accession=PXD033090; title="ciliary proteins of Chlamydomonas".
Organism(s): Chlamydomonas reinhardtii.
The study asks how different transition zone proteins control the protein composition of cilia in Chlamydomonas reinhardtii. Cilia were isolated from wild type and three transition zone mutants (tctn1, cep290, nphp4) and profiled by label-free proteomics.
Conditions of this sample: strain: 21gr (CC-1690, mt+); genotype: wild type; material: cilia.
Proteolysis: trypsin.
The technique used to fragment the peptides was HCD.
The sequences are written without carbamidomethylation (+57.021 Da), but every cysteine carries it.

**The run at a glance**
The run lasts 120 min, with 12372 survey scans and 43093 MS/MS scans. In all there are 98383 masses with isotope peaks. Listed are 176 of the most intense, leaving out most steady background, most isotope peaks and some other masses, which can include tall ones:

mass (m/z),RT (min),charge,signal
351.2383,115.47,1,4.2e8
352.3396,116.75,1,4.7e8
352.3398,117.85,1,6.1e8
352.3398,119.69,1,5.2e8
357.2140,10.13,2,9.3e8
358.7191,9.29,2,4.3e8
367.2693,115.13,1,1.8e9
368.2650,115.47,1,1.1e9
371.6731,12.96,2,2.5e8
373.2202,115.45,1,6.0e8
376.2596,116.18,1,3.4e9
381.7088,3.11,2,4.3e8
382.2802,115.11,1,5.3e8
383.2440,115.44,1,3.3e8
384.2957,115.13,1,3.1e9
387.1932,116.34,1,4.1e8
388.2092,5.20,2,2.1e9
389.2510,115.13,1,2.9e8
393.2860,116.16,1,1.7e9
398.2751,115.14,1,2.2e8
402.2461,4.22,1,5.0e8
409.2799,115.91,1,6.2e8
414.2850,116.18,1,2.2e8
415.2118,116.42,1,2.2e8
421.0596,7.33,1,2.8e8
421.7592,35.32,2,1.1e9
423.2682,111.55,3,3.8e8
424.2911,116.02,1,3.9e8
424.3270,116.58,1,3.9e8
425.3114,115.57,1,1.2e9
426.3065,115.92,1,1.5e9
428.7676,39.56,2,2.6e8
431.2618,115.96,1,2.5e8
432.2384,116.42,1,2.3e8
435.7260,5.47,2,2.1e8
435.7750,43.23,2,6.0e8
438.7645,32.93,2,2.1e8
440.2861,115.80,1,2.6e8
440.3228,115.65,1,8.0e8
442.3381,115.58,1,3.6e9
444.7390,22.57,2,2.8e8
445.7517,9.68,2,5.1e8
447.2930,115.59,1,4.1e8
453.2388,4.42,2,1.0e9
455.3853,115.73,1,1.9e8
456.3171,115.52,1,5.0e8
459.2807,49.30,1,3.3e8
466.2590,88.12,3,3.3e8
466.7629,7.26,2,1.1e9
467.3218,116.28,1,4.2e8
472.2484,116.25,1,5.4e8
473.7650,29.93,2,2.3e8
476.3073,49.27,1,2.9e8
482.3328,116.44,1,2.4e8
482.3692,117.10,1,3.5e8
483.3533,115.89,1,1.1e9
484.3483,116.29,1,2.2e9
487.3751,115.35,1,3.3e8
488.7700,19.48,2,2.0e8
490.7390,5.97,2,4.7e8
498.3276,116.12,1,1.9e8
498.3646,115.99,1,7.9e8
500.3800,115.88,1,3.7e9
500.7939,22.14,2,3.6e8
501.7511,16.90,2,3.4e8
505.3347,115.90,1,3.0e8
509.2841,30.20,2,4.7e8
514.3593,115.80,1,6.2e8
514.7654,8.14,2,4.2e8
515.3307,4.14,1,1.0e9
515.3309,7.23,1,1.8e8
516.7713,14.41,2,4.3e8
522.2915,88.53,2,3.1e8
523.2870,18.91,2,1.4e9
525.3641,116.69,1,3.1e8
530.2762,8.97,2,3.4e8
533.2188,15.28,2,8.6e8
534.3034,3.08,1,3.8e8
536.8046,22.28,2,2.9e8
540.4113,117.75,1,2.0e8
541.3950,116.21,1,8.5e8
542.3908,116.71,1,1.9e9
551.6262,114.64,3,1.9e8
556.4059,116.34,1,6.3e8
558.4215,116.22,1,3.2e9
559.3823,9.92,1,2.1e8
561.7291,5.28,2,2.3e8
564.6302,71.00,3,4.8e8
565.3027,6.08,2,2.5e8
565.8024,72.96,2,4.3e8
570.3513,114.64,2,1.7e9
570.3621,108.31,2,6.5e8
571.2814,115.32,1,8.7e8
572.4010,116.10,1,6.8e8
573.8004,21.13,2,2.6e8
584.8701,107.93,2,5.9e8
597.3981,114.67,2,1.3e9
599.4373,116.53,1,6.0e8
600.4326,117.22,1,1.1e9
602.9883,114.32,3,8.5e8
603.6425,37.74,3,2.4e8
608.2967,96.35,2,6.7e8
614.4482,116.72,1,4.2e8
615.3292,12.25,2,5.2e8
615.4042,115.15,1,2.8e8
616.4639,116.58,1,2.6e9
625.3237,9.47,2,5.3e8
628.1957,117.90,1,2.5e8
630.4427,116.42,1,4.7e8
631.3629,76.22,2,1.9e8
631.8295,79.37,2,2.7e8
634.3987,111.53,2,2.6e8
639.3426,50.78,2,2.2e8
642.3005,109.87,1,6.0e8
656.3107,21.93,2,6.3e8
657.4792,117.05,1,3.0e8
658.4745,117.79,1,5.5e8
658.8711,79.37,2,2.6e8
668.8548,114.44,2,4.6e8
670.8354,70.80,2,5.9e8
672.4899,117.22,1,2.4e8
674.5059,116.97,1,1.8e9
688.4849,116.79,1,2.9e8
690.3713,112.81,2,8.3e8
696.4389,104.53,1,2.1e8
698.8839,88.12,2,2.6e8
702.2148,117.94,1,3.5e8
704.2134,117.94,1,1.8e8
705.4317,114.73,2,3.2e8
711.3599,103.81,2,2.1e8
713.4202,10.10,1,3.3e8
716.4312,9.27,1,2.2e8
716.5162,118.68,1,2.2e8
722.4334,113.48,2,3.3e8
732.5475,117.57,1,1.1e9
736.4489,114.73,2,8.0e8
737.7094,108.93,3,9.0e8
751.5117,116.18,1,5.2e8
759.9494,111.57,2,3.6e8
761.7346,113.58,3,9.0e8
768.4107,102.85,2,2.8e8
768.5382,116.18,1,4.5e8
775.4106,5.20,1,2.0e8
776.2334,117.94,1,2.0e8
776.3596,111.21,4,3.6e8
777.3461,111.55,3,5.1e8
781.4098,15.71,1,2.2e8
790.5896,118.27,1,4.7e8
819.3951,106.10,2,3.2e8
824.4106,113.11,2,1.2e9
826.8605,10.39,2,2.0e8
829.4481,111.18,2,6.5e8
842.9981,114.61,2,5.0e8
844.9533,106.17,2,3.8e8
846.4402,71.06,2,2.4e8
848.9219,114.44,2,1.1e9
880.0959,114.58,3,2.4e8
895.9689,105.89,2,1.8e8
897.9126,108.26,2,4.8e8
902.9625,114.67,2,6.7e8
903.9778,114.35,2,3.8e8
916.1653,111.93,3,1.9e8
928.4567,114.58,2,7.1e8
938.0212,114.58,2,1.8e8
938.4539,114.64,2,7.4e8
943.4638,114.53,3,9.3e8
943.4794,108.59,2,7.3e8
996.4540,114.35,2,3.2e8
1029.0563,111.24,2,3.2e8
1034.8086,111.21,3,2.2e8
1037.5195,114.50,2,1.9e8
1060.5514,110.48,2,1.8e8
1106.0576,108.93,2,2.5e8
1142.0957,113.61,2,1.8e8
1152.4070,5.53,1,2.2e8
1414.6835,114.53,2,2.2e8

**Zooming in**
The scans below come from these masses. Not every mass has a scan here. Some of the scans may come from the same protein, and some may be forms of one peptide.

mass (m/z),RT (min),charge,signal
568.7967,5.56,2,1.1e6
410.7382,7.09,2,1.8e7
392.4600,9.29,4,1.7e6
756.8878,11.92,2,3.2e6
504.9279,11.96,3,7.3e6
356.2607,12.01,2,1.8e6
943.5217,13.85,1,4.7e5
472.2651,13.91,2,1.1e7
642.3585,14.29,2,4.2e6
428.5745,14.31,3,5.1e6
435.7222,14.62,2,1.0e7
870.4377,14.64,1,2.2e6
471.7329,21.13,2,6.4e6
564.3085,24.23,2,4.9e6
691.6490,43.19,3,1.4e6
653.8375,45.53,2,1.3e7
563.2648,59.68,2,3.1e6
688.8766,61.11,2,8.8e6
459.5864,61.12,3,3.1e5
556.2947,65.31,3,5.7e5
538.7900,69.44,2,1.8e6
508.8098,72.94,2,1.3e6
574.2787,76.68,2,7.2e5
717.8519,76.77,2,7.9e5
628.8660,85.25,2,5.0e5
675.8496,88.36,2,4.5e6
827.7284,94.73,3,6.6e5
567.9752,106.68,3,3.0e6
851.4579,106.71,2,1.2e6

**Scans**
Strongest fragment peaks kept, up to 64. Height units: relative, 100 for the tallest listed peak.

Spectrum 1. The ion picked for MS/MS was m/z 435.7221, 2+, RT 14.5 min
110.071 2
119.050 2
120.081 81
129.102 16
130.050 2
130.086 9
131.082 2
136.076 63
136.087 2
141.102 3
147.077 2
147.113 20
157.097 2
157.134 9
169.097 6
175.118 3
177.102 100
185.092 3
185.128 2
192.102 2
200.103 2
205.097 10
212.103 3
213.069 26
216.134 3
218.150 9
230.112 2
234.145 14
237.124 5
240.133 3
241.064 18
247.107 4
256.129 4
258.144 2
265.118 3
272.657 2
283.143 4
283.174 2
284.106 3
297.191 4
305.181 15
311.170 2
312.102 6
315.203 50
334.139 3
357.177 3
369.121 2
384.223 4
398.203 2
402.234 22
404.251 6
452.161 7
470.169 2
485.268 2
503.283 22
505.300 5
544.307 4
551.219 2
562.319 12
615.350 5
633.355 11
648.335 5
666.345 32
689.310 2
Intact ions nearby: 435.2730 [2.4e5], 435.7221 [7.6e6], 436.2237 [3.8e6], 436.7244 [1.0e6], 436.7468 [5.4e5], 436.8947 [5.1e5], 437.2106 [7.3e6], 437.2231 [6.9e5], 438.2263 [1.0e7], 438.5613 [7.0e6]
Putative peptide: GFYTSPAK, probability 0.99
Labelled peaks: 177.102 a2, 120.081 imm. F, 136.076 imm. Y, 315.203 y3, 666.345 y6, 402.234 y4, 503.283 y5, 147.113 y1, 129.102 y1-H2O, 205.097 b2, 218.150 y2, 130.086 y1-NH3, 169.097 internal-PA, 648.335 y6-H2O, 237.124 internal-YT-CO, 256.129 internal-SPA, 297.191 y3-H2O, 247.107 internal-YT-H2O, 384.223 y4-H2O, 185.092 internal-SP, 265.118 internal-YT, 141.102 internal-PA-CO, 357.177 internal-TSPA, 157.097 internal-SP-CO, 398.203 y7-H2O^2, 485.268 y5-H2O

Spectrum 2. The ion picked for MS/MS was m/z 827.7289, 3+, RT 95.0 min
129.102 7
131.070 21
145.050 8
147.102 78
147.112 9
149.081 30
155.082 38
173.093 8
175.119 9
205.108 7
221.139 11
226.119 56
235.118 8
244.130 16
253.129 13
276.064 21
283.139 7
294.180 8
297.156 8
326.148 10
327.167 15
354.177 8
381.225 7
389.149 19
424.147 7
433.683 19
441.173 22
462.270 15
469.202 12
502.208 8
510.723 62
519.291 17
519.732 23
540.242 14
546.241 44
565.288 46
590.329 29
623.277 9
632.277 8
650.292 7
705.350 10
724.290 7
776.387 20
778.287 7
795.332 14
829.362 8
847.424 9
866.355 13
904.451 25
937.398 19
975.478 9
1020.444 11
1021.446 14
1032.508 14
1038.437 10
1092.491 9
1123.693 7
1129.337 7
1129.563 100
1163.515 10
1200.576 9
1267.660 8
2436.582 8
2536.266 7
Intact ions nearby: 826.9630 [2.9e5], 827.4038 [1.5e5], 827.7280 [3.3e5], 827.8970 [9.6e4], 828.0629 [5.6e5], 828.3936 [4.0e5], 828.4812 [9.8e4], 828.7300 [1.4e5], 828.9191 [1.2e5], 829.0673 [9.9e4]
Putative peptide: DPNNPDAAAATAATAPGAGAADAGPAFK, probability 0.99
Labelled peaks: 1129.563 y13, 226.119 internal-APG, 565.288 y13^2, 590.329 y6, 904.451 y10, 441.173 b4, 776.387 y8, 937.398 b10, 519.291 y5, 244.130 internal-AAT, 327.167 internal-TAPG, 462.270 y4, 795.332 b8, 1021.446 b11-H2O iso1, 1032.508 y12, 866.355 b9, 1020.444 b11-H2O, 1038.437 b11, 326.148 internal-PNN, 705.350 y7, 847.424 y9, 147.112 y1, 975.478 y11, 354.177 internal-PGAGA, 294.180 y2, 297.156 internal-APGA, 129.102 y1-H2O, 778.287 b8-NH3, 424.147 b4-NH3, 283.139 internal-PGAG, 724.290 b7

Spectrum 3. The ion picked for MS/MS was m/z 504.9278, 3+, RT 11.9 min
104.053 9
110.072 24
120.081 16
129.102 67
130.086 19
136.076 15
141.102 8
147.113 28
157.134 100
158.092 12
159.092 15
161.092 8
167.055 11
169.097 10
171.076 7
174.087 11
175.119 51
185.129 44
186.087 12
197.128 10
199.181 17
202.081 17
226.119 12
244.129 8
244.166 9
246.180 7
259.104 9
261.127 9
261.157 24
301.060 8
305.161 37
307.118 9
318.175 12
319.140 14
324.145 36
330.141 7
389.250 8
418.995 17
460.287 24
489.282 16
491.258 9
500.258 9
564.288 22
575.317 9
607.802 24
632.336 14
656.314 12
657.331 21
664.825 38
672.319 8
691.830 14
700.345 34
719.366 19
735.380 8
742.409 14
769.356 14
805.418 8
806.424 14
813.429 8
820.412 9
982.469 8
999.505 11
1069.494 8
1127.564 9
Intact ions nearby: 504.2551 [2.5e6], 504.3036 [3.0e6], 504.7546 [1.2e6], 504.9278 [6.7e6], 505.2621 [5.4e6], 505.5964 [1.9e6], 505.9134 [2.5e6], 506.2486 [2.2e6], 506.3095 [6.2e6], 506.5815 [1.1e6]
Putative peptide: LANSGAWRPNQGNK, probability 0.99
Labelled peaks: 157.134 a2, 129.102 y1-H2O, 185.129 b2, 664.825 y12^2, 700.345 b7, 147.113 y1, 607.802 y11^2, 261.157 y2, 564.288 y10^2, 657.331 y6, 130.086 y1-NH3, 202.081 internal-NS, 159.092 imm. W, 691.830 y13-NH3^2, 186.087 internal-AN, 318.175 y3, 158.092 internal-AN-CO, 656.314 y12-NH3^2, 174.087 internal-NS-CO, 999.505 y8, 1127.564 y10, 500.258 y8^2, 259.104 internal-NSG, 813.429 y7, 982.469 y8-NH3, 244.129 y2-NH3, 330.141 internal-ANSG
Looks chimeric with: LPCHSTTSGDATLR, 3+, precursor 505.91. Ions: 175.119 y1, 389.250 y3, 460.287 y4, 575.317 y5, 632.336 y6, 719.366 y7, 820.412 y8

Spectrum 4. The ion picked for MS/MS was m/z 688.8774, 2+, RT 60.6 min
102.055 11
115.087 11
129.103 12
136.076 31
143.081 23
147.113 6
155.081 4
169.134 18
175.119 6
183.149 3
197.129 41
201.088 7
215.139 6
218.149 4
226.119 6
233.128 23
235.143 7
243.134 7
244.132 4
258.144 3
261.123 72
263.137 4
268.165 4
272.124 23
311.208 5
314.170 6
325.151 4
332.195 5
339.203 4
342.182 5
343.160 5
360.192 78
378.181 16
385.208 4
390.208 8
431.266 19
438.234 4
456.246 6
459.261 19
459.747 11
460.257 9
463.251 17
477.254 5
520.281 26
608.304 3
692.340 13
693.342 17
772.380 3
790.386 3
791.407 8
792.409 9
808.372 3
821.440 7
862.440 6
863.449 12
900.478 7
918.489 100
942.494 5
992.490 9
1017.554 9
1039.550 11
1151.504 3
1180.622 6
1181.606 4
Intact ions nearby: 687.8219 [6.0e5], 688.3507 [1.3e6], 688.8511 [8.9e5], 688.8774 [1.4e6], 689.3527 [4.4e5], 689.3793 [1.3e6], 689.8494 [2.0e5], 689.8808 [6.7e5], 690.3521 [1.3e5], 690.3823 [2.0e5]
Putative peptide: VPYVPGSTISTQK, probability 0.99
Labelled peaks: 918.489 y9, 360.192 b3, 261.123 internal-PY, 197.129 b2, 136.076 imm. Y, 233.128 internal-PY-CO, 431.266 a4, 459.261 b4, 169.134 a2, 463.251 y4, 129.103 y1-H2O, 459.747 y9^2, 1017.554 y10, 235.143 internal-YV-CO, 821.440 y8, 900.478 y9-H2O, 147.113 y1, 215.139 internal-TI, 1180.622 y11, 456.246 internal-PGSTI, 332.195 a3, 342.182 b3-H2O, 343.160 internal-PGST, 155.081 internal-PG, 263.137 internal-YV, 258.144 y2-NH3
Looks chimeric with: AAELEAVGSAVCAK, 2+, precursor 688.35. Ions: 143.081 b2, 218.149 y2, 272.124 b3, 378.181 y3, 385.208 b4, 692.340 y7, 791.407 y8, 862.440 y9

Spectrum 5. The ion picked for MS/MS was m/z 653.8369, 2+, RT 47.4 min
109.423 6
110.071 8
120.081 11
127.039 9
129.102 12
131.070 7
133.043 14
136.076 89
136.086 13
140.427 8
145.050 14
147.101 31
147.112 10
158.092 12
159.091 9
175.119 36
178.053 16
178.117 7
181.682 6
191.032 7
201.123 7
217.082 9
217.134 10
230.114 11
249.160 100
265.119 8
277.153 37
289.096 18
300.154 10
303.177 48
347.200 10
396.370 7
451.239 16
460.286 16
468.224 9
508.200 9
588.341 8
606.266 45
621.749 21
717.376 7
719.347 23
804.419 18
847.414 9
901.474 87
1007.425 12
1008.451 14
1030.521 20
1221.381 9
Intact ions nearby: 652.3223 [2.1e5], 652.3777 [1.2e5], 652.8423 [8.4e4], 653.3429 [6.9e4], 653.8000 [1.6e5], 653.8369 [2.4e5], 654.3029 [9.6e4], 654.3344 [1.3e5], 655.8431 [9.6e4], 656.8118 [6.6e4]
Putative peptide: LYEPSEQIATR, probability 0.99
Labelled peaks: 249.160 a2, 136.076 imm. Y, 901.474 y8, 277.153 b2, 175.119 y1, 1030.521 y9, 804.419 y7, 451.239 y8^2, 460.286 y4, 158.092 y1-NH3, 347.200 y3, 217.082 internal-SE, 588.341 y5, 717.376 y6

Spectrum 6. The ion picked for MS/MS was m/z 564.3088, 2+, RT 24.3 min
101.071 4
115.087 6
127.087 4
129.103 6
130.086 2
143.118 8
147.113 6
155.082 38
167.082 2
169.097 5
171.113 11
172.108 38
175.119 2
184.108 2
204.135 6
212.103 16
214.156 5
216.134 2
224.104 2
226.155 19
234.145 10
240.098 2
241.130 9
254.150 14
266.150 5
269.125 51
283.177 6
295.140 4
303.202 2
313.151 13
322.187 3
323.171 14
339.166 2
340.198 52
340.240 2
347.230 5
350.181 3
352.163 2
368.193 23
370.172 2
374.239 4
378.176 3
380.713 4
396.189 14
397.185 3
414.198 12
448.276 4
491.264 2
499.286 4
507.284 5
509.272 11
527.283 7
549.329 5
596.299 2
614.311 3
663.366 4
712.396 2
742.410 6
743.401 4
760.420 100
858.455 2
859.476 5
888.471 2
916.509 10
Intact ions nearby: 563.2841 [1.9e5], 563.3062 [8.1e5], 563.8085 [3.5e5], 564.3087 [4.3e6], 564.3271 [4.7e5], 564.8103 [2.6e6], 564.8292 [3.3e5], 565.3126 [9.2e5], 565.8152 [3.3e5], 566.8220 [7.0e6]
Putative peptide: GGPGVPNTTISK, probability 0.99
Labelled peaks: 760.420 y7, 340.198 a5, 269.125 b4, 155.082 internal-GP, 368.193 b5, 212.103 b3, 254.150 internal-PGV, 313.151 internal-PNT, 414.198 internal-PNTT, 234.145 y2, 916.509 y9, 241.130 a4, 527.283 y11-NH3^2, 742.410 y7-H2O, 129.103 y1-H2O, 147.113 y1, 549.329 y5, 347.230 y3, 507.284 y10^2, 380.713 y7^2, 127.087 internal-GP-CO, 663.366 y6, 295.140 internal-PNT-H2O, 448.276 y4, 350.181 b5-H2O, 614.311 internal-PNTTIS, 130.086 y1-NH3, 216.134 y2-H2O, 184.108 a3

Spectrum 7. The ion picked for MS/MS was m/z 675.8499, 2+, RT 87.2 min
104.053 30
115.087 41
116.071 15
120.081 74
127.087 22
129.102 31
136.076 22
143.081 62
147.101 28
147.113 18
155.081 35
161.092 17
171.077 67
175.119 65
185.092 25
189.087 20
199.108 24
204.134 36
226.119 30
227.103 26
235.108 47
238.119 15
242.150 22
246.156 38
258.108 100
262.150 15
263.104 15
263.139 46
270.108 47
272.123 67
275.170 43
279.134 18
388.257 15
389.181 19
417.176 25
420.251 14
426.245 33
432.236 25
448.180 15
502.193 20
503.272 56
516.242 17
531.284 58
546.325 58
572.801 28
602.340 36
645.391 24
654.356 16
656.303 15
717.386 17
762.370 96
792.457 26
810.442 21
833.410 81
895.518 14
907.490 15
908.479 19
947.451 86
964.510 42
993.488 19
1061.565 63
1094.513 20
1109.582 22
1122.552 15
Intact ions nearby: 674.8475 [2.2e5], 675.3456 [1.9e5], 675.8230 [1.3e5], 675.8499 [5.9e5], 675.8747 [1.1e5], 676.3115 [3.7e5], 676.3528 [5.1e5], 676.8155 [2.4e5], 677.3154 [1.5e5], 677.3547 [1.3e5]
Putative peptide: STTPGDFVGTIAGK, probability 0.99
Labelled peaks: 120.081 imm. F, 272.123 b3-H2O, 171.077 b2-H2O, 1061.565 y11, 531.284 y11^2, 546.325 y6, 270.108 internal-PGD, 275.170 y3, 964.510 y10, 204.134 y2, 129.102 y1-H2O, 572.801 y12-H2O^2, 792.457 y8, 417.176 internal-PGDF, 645.391 y7, 242.150 internal-IAG, 189.087 b2, 147.113 y1, 161.092 a2, 516.242 internal-PGDFV, 388.257 y4, 907.490 y9
Looks chimeric with: AADFNACVAWAR, 2+, precursor 676.31. Ions: 143.081 b2, 175.119 y1, 246.156 y2, 258.108 b3, 432.236 y3, 503.272 y4, 602.340 y5, 762.370 y6, 833.410 y7, 947.451 y8, 1094.513 y9

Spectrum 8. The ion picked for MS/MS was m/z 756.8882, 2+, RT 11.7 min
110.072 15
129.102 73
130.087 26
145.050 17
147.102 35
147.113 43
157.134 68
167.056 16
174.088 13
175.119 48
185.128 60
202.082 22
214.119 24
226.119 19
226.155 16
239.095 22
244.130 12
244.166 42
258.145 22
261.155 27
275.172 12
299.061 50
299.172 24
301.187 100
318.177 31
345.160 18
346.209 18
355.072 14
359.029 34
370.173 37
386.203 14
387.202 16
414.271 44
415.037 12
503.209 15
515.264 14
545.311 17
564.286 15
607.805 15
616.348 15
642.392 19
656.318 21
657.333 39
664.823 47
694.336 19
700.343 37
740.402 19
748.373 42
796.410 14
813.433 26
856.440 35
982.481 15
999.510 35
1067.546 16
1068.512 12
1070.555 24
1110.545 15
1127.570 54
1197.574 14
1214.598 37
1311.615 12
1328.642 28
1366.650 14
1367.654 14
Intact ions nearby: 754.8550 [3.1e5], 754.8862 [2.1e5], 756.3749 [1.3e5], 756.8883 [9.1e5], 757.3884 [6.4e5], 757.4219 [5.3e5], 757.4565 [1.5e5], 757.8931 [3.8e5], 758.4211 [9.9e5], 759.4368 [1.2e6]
The same neutral mass as scan 3, in a different charge state and at about the same time. Shared peaks include that scan's y3, y6, y7, y8, y10, y10^2, y11^2 and y12^2.
Putative peptide: LANSGAWRPNQGNK, probability 0.99
Labelled peaks: 129.102 y1-H2O, 157.134 a2, 185.128 b2, 1127.570 y10, 664.823 y12^2, 147.113 y1, 748.373 precursor-NH3^2, 657.333 y6, 1214.598 y11, 700.343 b7, 856.440 b8, 999.510 y8, 318.177 y3, 1328.642 y12, 261.155 y2, 130.087 y1-NH3, 813.433 y7, 1070.555 y9, 299.172 b3, 202.082 internal-NS, 656.318 y12-NH3^2, 1067.546 b10, 1110.545 y10-NH3, 982.481 y8-NH3, 607.805 y11^2, 564.286 y10^2, 1197.574 y11-NH3, 796.410 y7-NH3, 1367.654 b13 iso1, 1366.650 b13, 386.203 b4, 174.088 internal-NS-CO, 244.130 y2-NH3, 1311.615 y12-NH3

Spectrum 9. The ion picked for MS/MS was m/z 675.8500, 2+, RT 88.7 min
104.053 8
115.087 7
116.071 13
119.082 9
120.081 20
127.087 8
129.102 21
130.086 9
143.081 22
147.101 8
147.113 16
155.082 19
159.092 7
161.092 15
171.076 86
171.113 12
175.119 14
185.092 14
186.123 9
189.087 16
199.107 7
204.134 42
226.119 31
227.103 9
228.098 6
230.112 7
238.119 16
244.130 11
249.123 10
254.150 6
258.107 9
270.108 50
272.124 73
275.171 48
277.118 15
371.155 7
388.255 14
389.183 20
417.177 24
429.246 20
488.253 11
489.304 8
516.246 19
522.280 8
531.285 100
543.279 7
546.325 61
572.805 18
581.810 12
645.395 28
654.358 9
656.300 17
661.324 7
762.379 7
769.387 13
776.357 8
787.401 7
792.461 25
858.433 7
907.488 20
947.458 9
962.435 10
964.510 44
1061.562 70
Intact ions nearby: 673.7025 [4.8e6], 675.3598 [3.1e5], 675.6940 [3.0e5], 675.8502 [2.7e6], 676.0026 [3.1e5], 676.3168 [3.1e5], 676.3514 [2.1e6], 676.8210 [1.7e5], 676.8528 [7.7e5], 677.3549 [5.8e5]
Same precursor as scan 7, but 2 min later. The peaks in common include that scan's y4, y6, y7, y8, y9, y10, y11 and y11^2.
Putative peptide: STTPGDFVGTIAGK, probability 0.99
Labelled peaks: 531.285 y11^2, 171.076 b2-H2O, 272.124 b3-H2O, 1061.562 y11, 546.325 y6, 270.108 internal-PGD, 275.171 y3, 964.510 y10, 204.134 y2, 645.395 y7, 792.461 y8, 417.177 internal-PGDF, 129.102 y1-H2O, 120.081 imm. F, 907.488 y9, 155.082 internal-PG, 516.246 internal-PGDFV, 572.805 y12-H2O^2, 147.113 y1, 189.087 b2, 161.092 a2, 388.255 y4, 581.810 y12^2, 171.113 internal-TP-CO, 186.123 y2-H2O, 130.086 y1-NH3, 489.304 y5, 127.087 internal-PG-CO, 522.280 y11-H2O^2, 371.155 internal-TPGD, 199.107 internal-TP

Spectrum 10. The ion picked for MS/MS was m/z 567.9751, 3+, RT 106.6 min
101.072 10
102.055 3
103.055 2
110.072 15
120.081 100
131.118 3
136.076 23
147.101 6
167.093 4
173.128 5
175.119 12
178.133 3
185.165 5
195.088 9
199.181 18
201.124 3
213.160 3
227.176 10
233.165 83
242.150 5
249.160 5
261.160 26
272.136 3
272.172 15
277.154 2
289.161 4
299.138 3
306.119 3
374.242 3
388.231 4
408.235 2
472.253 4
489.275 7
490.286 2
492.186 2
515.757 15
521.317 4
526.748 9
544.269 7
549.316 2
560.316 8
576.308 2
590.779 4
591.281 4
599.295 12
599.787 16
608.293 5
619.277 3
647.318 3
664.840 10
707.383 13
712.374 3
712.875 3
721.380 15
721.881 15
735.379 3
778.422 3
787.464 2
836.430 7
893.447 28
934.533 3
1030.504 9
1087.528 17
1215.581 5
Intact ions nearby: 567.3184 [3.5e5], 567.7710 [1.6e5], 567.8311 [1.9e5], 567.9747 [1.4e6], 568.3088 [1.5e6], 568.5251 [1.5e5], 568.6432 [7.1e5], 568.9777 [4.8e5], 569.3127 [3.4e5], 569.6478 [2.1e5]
Putative peptide: FILLQGHGEFATVNR, probability 0.99
Labelled peaks: 120.081 imm. F, 233.165 a2, 893.447 y8, 261.160 b2, 199.181 internal-IL-CO, 1087.528 y10, 599.787 y11-NH3^2, 721.881 y13^2 iso1, 110.072 imm. H, 515.757 y9^2, 721.380 y13^2, 707.383 y6, 175.119 y1, 599.295 y11-H2O^2, 664.840 y12^2, 227.176 internal-IL, 101.072 imm. Q, 1030.504 y9, 195.088 internal-GH, 560.316 y5, 489.275 y4, 836.430 y7, 544.269 y10^2, 173.128 internal-TV-CO, 608.293 y11^2, 242.150 internal-LQ, 1215.581 y11, 167.093 internal-GH-CO, 388.231 y3, 472.253 y4-NH3, 289.161 y2, 712.875 y13-NH3^2, 374.242 b3, 201.124 internal-TV, 102.055 imm. E, 272.136 y2-NH3, 712.374 y13-H2O^2

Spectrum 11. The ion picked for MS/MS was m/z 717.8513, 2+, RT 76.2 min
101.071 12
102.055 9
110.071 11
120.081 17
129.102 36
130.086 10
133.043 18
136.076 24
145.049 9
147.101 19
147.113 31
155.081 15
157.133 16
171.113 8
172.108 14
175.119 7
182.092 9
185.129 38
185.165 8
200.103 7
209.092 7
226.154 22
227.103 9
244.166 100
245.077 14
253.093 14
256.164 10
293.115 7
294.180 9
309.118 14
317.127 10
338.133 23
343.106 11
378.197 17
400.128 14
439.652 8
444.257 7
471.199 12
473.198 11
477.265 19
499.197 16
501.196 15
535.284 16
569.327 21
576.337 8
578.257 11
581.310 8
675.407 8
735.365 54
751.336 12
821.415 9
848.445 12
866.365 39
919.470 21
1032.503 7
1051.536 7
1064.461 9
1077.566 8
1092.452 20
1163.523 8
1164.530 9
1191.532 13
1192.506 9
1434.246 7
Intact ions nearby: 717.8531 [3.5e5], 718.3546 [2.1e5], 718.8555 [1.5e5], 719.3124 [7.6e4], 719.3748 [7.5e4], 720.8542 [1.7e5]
Putative peptide: [Gln->pyro-Glu]-QPEYIHDPEVPK, probability 0.99
Labelled peaks: 244.166 y2, 866.365 b7, 129.102 y1-H2O, 147.113 y1, 136.076 imm. Y, 338.133 b3, 226.154 y2-H2O, 569.327 y5, 1092.452 b9, 501.196 b4, 1191.532 b10, 101.071 imm. Q, 751.336 b6, 110.071 imm. H, 473.198 a4, 130.086 y1-NH3, 1064.461 a9, 102.055 imm. E, 821.415 y7, 209.092 b2

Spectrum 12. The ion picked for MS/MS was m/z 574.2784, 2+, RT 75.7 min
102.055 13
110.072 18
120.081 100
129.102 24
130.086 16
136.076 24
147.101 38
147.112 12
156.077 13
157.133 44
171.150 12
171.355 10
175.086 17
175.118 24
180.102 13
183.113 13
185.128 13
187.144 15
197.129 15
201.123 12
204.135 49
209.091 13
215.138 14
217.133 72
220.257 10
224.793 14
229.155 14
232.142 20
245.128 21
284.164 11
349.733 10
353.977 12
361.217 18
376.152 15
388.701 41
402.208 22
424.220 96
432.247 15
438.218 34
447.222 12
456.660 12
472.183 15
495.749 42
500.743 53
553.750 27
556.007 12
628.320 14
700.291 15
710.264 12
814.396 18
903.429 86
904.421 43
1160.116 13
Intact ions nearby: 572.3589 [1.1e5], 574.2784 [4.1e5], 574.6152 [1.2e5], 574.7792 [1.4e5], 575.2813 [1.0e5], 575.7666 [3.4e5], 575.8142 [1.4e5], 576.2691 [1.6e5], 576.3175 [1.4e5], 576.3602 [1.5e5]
Putative peptide: FPPENMLDGK, probability 0.98
Labelled peaks: 120.081 imm. F, 903.429 y8, 217.133 a2, 500.743 y9^2, 204.135 y2, 129.102 y1-H2O, 245.128 b2, 130.086 y1-NH3, 472.183 internal-PENM, 432.247 y4, 102.055 imm. E, 147.112 y1

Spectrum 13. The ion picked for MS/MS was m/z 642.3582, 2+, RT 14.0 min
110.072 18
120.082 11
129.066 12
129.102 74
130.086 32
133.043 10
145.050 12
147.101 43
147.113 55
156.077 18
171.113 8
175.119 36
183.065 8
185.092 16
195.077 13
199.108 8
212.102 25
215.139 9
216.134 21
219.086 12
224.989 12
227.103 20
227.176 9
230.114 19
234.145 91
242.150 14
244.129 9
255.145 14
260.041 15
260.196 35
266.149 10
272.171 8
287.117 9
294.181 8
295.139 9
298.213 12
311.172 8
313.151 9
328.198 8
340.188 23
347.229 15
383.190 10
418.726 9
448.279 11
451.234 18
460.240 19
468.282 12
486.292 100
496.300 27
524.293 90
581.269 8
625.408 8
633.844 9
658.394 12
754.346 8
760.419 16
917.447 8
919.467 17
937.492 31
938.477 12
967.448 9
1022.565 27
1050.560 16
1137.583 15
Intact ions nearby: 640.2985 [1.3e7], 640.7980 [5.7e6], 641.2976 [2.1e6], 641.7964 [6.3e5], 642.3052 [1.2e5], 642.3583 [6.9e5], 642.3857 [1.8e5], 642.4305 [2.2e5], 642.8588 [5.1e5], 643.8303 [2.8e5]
Compared with scan 6, this peptide measures about 156.10 Da heavier. Recurring here: scan 6's y1, y2, y3, y4 and y7. Moved by the same mass: scan 6's b5 to 524.293 (b6 here).
Putative peptide: RGGPGVPNTTISK, probability 0.99
Labelled peaks: 234.145 y2, 524.293 b6, 129.102 y1-H2O, 147.113 y1, 130.086 y1-NH3, 937.492 b10, 496.300 a6, 212.102 internal-GGP, 216.134 y2-H2O, 460.240 b10-H2O^2, 919.467 b10-H2O, 760.419 y7, 1050.560 b11, 1137.583 b12, 347.229 y3, 448.279 y4, 313.151 internal-PNT, 633.844 precursor-NH3^2, 295.139 internal-PNT-H2O, 418.726 b9^2, 311.172 b7^2

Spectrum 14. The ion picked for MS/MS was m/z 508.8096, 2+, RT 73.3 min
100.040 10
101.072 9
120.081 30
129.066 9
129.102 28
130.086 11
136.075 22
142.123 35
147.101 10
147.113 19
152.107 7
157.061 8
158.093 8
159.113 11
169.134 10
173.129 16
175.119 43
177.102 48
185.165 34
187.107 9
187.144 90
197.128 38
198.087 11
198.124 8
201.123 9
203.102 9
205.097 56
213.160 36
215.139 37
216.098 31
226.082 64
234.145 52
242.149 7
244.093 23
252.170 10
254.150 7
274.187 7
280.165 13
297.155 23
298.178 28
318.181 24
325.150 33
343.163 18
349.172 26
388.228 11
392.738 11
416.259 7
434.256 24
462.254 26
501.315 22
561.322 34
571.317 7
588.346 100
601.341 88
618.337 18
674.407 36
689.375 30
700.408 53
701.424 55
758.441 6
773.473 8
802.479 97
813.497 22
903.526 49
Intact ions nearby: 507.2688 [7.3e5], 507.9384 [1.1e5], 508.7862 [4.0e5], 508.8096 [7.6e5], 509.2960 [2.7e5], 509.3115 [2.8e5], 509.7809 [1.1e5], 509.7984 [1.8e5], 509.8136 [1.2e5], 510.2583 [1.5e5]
Putative peptide: ITTLSLNVR, probability 0.99
Labelled peaks: 588.346 y5, 802.479 y7, 187.144 a2, 701.424 y6, 903.526 y8, 175.119 y1, 197.128 b2-H2O, 215.139 b2, 298.178 b3-H2O, 501.315 y4, 388.228 y3, 392.738 y7-H2O^2, 158.093 y1-NH3, 571.317 y5-NH3, 274.187 y2

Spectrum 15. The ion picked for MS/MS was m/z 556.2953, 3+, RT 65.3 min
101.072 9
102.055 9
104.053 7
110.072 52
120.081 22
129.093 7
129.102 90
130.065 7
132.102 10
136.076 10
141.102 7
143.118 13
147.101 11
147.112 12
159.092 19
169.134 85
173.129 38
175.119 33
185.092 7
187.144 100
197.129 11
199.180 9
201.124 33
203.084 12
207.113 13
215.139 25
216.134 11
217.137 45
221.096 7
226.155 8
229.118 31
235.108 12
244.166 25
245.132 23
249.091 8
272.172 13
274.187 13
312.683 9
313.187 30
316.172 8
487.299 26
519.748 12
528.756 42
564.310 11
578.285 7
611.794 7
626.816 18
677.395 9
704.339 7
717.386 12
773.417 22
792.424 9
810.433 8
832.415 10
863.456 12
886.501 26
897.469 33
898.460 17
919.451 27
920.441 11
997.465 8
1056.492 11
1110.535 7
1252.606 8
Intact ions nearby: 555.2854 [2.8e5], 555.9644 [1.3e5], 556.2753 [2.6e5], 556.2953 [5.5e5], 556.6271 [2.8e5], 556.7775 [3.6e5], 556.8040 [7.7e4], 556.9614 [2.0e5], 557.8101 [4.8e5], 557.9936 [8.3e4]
Putative peptide: LMAVPVHSDAAATEVR, probability 0.90
Labelled peaks: 110.072 imm. H, 217.137 a2, 528.756 y10^2, 175.119 y1, 919.451 y9, 245.132 b2, 626.816 y12^2, 274.187 y2, 717.386 y7, 519.748 y10-H2O^2, 1056.492 y10, 832.415 y8, 102.055 imm. E, 316.172 b3, 1252.606 y12, 104.053 imm. M, 578.285 y11^2

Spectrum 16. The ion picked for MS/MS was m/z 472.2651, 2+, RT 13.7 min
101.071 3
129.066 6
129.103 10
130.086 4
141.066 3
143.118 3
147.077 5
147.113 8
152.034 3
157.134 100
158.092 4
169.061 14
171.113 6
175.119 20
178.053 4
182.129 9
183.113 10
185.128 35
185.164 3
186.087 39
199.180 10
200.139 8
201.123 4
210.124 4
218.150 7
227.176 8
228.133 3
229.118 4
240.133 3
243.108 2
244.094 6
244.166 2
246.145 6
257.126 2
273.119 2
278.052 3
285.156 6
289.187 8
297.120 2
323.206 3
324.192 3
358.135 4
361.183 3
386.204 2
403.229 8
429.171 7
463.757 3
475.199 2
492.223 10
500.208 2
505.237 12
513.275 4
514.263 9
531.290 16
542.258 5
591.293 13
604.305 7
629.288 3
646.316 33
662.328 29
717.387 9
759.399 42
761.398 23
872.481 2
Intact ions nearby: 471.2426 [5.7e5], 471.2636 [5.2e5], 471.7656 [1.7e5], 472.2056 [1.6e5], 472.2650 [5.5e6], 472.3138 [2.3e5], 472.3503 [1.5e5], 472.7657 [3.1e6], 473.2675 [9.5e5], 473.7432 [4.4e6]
Putative peptide: ALLDQNAAK, probability 0.99
Labelled peaks: 157.134 a2, 759.399 y7, 186.087 internal-NA, 185.128 b2, 646.316 y6, 531.290 y5, 129.103 y1-H2O, 199.180 internal-LL-CO, 514.263 y5-NH3, 200.139 y2-H2O, 403.229 y4, 227.176 internal-LL, 289.187 y3, 147.113 y1, 429.171 internal-DQNA, 218.150 y2, 244.094 internal-DQ, 229.118 internal-LD, 130.086 y1-NH3, 158.092 internal-NA-CO, 358.135 internal-DQN, 201.123 y2-NH3, 101.071 imm. Q, 629.288 y6-NH3, 257.126 internal-NAA, 386.204 y4-NH3, 243.108 internal-QN, 872.481 y8

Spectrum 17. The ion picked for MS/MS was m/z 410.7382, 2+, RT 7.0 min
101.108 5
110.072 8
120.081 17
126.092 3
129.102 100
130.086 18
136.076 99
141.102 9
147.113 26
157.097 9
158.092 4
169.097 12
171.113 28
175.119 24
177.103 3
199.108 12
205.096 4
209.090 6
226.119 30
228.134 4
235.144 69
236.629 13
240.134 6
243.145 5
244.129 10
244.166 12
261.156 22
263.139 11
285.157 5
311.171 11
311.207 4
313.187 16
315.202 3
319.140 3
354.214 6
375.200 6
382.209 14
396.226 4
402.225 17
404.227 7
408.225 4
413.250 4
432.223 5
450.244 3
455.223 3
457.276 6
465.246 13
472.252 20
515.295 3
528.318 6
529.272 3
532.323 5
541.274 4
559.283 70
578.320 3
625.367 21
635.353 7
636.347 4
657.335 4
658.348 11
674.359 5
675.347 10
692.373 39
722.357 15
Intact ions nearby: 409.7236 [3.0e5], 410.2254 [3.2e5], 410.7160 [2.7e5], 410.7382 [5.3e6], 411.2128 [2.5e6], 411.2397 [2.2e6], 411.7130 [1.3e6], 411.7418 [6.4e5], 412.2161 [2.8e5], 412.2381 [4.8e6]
Putative peptide: KGGLGFNK, probability 0.99
Labelled peaks: 129.102 y1-H2O, 692.373 y7, 226.119 b3-NH3, 147.113 y1, 261.156 y2, 130.086 y1-NH3, 120.081 imm. F, 402.225 precursor-NH3^2, 465.246 y4, 169.097 b2-NH3, 244.129 y2-NH3, 675.347 y7-NH3, 635.353 y6, 375.200 internal-GLGF, 285.157 internal-GGLG, 432.223 internal-LGFN, 101.108 a1, 674.359 b7, 243.145 b3, 228.134 internal-GGL, 396.226 b5-NH3, 408.225 y3, 413.250 b5, 657.335 b7-NH3, 319.140 internal-GFN

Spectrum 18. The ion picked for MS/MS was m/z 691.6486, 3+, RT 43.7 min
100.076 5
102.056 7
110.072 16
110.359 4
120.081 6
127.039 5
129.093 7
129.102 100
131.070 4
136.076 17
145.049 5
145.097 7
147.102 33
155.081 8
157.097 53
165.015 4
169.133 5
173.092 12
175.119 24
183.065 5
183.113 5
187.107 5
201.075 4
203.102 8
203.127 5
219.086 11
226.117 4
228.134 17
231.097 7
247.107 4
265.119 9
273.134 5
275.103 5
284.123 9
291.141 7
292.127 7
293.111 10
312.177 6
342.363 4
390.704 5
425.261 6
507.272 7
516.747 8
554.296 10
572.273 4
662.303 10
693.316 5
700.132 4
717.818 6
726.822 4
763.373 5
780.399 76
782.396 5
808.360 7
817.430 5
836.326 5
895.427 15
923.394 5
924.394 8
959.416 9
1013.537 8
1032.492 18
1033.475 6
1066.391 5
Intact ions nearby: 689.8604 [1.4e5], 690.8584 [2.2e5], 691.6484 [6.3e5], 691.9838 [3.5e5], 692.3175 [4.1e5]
Putative peptide: GVATEYEYQHDPEELHR, probability 0.99
Labelled peaks: 129.102 a2, 780.399 y6, 157.097 b2, 175.119 y1, 1032.492 y8, 228.134 b3, 136.076 imm. Y, 110.072 imm. H, 895.427 y7, 173.092 internal-AT, 662.303 y10^2, 293.111 internal-EY, 554.296 y4, 265.119 internal-EY-CO, 516.747 y8^2, 203.102 internal-TE-CO, 155.081 internal-AT-H2O, 292.127 internal-YQ, 808.360 y12^2, 145.097 internal-AT-CO, 102.056 imm. E, 231.097 internal-TE, 425.261 y3, 717.818 y11-H2O^2, 312.177 y2, 763.373 y6-NH3, 923.394 y14^2, 275.103 internal-EY-H2O, 390.704 y6^2, 726.822 y11^2

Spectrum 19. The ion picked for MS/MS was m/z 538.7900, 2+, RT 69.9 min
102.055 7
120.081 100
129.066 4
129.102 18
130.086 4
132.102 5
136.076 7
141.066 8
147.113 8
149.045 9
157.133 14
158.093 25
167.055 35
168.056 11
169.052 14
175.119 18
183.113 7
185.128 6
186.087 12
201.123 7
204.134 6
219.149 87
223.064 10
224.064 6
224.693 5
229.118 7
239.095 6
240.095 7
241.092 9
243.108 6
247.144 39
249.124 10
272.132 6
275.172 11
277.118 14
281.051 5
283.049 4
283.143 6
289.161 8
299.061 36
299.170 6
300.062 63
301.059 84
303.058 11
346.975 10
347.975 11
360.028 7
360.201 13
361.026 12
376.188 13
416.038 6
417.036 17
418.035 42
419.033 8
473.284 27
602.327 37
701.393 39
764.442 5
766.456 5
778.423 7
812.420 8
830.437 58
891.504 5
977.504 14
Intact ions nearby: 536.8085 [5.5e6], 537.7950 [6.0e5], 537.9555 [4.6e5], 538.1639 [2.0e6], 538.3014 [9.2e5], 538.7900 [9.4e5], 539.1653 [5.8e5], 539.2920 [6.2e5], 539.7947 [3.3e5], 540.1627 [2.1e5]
Putative peptide: VFEVELANR, probability 0.99
Labelled peaks: 120.081 imm. F, 219.149 a2, 830.437 y7, 701.393 y6, 247.144 b2, 602.327 y5, 473.284 y4, 158.093 y1-NH3, 175.119 y1, 977.504 y8, 157.133 internal-LA-CO, 277.118 internal-FE, 360.201 y3, 376.188 b3, 186.087 internal-AN, 249.124 internal-FE-CO, 812.420 y7-H2O, 289.161 y2, 201.123 internal-EV-CO, 102.055 imm. E, 229.118 internal-EV, 185.128 internal-LA, 272.132 y2-NH3, 299.170 internal-LAN

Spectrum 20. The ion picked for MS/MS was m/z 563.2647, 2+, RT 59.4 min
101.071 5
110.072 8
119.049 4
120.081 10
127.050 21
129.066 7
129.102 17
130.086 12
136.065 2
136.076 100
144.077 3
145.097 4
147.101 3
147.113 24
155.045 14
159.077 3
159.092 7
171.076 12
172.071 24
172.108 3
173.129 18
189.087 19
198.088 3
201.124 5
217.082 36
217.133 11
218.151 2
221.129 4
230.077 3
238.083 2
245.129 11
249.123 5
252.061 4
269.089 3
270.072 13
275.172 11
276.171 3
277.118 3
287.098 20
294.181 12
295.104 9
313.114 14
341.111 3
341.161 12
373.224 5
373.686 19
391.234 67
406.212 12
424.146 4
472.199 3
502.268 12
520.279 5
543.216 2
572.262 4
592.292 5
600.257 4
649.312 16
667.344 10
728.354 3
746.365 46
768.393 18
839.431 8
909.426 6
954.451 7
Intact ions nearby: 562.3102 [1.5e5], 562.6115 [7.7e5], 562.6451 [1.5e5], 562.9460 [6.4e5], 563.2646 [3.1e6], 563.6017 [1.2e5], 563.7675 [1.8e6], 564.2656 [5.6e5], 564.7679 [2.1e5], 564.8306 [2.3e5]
Putative peptide: GNDATFEPFK, probability 0.99
Labelled peaks: 391.234 y3, 147.113 y1, 172.071 b2, 287.098 b3, 768.393 y6, 129.102 y1-H2O, 155.045 b2-NH3, 270.072 b3-NH3, 130.086 y1-NH3, 502.268 y4-H2O, 294.181 y2, 667.344 y5, 120.081 imm. F, 839.431 y7, 954.451 y8, 520.279 y4, 373.224 y3-H2O, 341.111 b4-NH3, 276.171 y2-H2O, 144.077 a2, 269.089 b3-H2O

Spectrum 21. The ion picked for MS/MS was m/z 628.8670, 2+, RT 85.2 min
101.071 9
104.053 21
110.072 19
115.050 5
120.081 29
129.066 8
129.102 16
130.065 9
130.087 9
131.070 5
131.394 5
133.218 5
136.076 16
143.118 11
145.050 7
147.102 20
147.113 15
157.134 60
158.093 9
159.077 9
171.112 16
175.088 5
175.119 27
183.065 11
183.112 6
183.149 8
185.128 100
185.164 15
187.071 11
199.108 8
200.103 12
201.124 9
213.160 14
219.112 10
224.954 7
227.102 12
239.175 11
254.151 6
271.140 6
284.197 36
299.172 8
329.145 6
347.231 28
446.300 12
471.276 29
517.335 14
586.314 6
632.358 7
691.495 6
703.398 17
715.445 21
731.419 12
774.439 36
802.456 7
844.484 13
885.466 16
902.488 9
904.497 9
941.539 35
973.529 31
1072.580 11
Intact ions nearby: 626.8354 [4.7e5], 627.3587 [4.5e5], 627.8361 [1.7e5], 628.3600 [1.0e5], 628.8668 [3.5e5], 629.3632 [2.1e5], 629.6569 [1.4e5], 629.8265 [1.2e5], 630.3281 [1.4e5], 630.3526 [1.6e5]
Putative peptide: ALVAQAADAVSLK, probability 0.99
Labelled peaks: 185.128 b2, 157.134 a2, 284.197 b3, 774.439 y8, 973.529 y10, 347.231 y3, 703.398 y7, 129.102 y1-H2O, 171.112 internal-VA, 885.466 y9-NH3, 185.164 internal-LV-CO, 147.113 y1, 517.335 y5, 213.160 internal-LV, 200.103 internal-AQ, 446.300 y4, 1072.580 y11, 187.071 internal-AD, 143.118 internal-VA-CO, 201.124 internal-SL, 101.071 imm. Q, 902.488 y9, 130.087 y1-NH3, 159.077 internal-AD-CO, 299.172 internal-VAQ, 632.358 y6, 329.145 internal-AADA, 183.112 internal-SL-H2O, 271.140 internal-AQA

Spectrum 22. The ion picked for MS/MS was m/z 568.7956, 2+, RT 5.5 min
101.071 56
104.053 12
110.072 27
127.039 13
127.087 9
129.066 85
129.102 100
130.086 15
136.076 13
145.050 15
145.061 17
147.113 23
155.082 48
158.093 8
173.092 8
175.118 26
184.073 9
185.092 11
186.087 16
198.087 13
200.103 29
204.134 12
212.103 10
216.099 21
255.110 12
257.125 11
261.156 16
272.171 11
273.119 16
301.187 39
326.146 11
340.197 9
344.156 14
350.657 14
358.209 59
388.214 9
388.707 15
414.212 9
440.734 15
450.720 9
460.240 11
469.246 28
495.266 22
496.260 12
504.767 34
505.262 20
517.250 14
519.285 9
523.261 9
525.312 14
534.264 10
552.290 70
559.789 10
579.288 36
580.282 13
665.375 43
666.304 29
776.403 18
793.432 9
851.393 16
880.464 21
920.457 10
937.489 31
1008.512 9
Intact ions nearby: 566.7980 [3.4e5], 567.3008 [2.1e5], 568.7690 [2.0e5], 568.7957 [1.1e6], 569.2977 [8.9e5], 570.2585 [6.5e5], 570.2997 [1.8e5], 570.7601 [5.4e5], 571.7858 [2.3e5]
Putative peptide: GAAGSQLGHGPGK, probability 0.99
Labelled peaks: 129.102 y1-H2O, 129.066 b2, 552.290 y6, 358.209 y4, 101.071 a2, 155.082 internal-GP, 665.375 y7, 301.187 y3, 504.767 y11^2, 937.489 y10, 200.103 b3, 469.246 y10^2, 110.072 imm. H, 147.113 y1, 495.266 y5, 216.099 internal-SQ, 880.464 y9, 776.403 y8-NH3, 145.061 internal-GS, 273.119 internal-GSQ, 130.086 y1-NH3, 388.707 y8-NH3^2, 440.734 y9^2, 344.156 b5, 198.087 internal-SQ-H2O, 204.134 y2, 255.110 internal-GSQ-H2O, 326.146 b5-H2O, 257.125 b4, 460.240 y10-H2O^2, 212.103 internal-GPG, 559.789 precursor-H2O^2, 920.457 y10-NH3, 1008.512 y11, 127.087 internal-GP-CO, 793.432 y8, 340.197 y4-H2O

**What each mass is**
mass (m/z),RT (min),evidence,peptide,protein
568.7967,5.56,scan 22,GAAGSQLGHGPGK,Uncharacterized protein (A0A2K3D375)
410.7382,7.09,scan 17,KGGLGFNK,Cilia-and flagella-associated protein 96 (A8J2Y0)
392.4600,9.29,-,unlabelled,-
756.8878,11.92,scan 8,LANSGAWRPNQGNK,Cilia-and flagella-associated protein 96 (A8J2Y0)
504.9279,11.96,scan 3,LANSGAWRPNQGNK,Cilia-and flagella-associated protein 96 (A8J2Y0)
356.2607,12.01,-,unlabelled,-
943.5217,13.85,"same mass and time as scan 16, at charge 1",ALLDQNAAK,Cilia-and flagella-associated protein 96 (A8J2Y0)
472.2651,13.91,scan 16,ALLDQNAAK,Cilia-and flagella-associated protein 96 (A8J2Y0)
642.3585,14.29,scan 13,RGGPGVPNTTISK,Cilia-and flagella-associated protein 96 (A8J2Y0)
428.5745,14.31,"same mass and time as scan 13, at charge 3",RGGPGVPNTTISK,Cilia-and flagella-associated protein 96 (A8J2Y0)
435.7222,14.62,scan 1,GFYTSPAK,Cilia-and flagella-associated protein 96 (A8J2Y0)
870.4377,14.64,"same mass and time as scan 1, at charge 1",GFYTSPAK,Cilia-and flagella-associated protein 96 (A8J2Y0)
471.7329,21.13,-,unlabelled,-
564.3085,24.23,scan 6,GGPGVPNTTISK,Cilia-and flagella-associated protein 96 (A8J2Y0)
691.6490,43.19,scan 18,GVATEYEYQHDPEELHR,Cilia-and flagella-associated protein 96 (A8J2Y0)
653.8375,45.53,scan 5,LYEPSEQIATR,Uncharacterized protein (A0A2K3D375)
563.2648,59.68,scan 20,GNDATFEPFK,Cilia-and flagella-associated protein 96 (A8J2Y0)
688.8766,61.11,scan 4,VPYVPGSTISTQK,Cilia-and flagella-associated protein 96 (A8J2Y0)
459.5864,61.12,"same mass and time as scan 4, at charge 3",VPYVPGSTISTQK,Cilia-and flagella-associated protein 96 (A8J2Y0)
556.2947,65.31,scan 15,LMAVPVHSDAAATEVR,Uncharacterized protein (A0A2K3D375)
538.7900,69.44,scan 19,VFEVELANR,IFT25
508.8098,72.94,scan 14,ITTLSLNVR,IFT25
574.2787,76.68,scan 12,FPPENMLDGK,IFT25
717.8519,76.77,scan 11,[Gln->pyro-Glu]-QPEYIHDPEVPK,Cilia-and flagella-associated protein 96 (A8J2Y0)
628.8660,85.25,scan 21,ALVAQAADAVSLK,Uncharacterized protein (A0A2K3D375)
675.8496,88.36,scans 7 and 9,STTPGDFVGTIAGK,Cilia-and flagella-associated protein 96 (A8J2Y0)
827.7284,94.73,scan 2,DPNNPDAAAATAATAPGAGAADAGPAFK,Cilia-and flagella-associated protein 96 (A8J2Y0)
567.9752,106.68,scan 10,FILLQGHGEFATVNR,IFT25
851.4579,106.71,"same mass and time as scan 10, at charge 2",FILLQGHGEFATVNR,IFT25

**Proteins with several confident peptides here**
- Scans 1, 2, 3, 4, 6, 7, 8, 9, 11, 13, 16, 17, 18 and 20: 12 peptides of Cilia-and flagella-associated protein 96 (CHLRE_03g146127v5, A8J2Y0). These scans cover residues 64-73, 88-96, 114-140, 151-166, 177-193, 220-232, 254-281, 293-304 and 319-332 of its 345 residues.
- Scans 5, 15, 21 and 22: 4 peptides of Uncharacterized protein (CHLRE_12g502150v5, A0A2K3D375). These scans cover residues 438-450, 909-919 and 1002-1030 of its 2099 residues.
- Scans 10, 12, 14 and 19: 4 peptides of Intraflagellar transport protein 25 (IFT25, B8LIX8). These scans cover residues 23-32, 60-68, 86-94 and 114-128 of its 189 residues.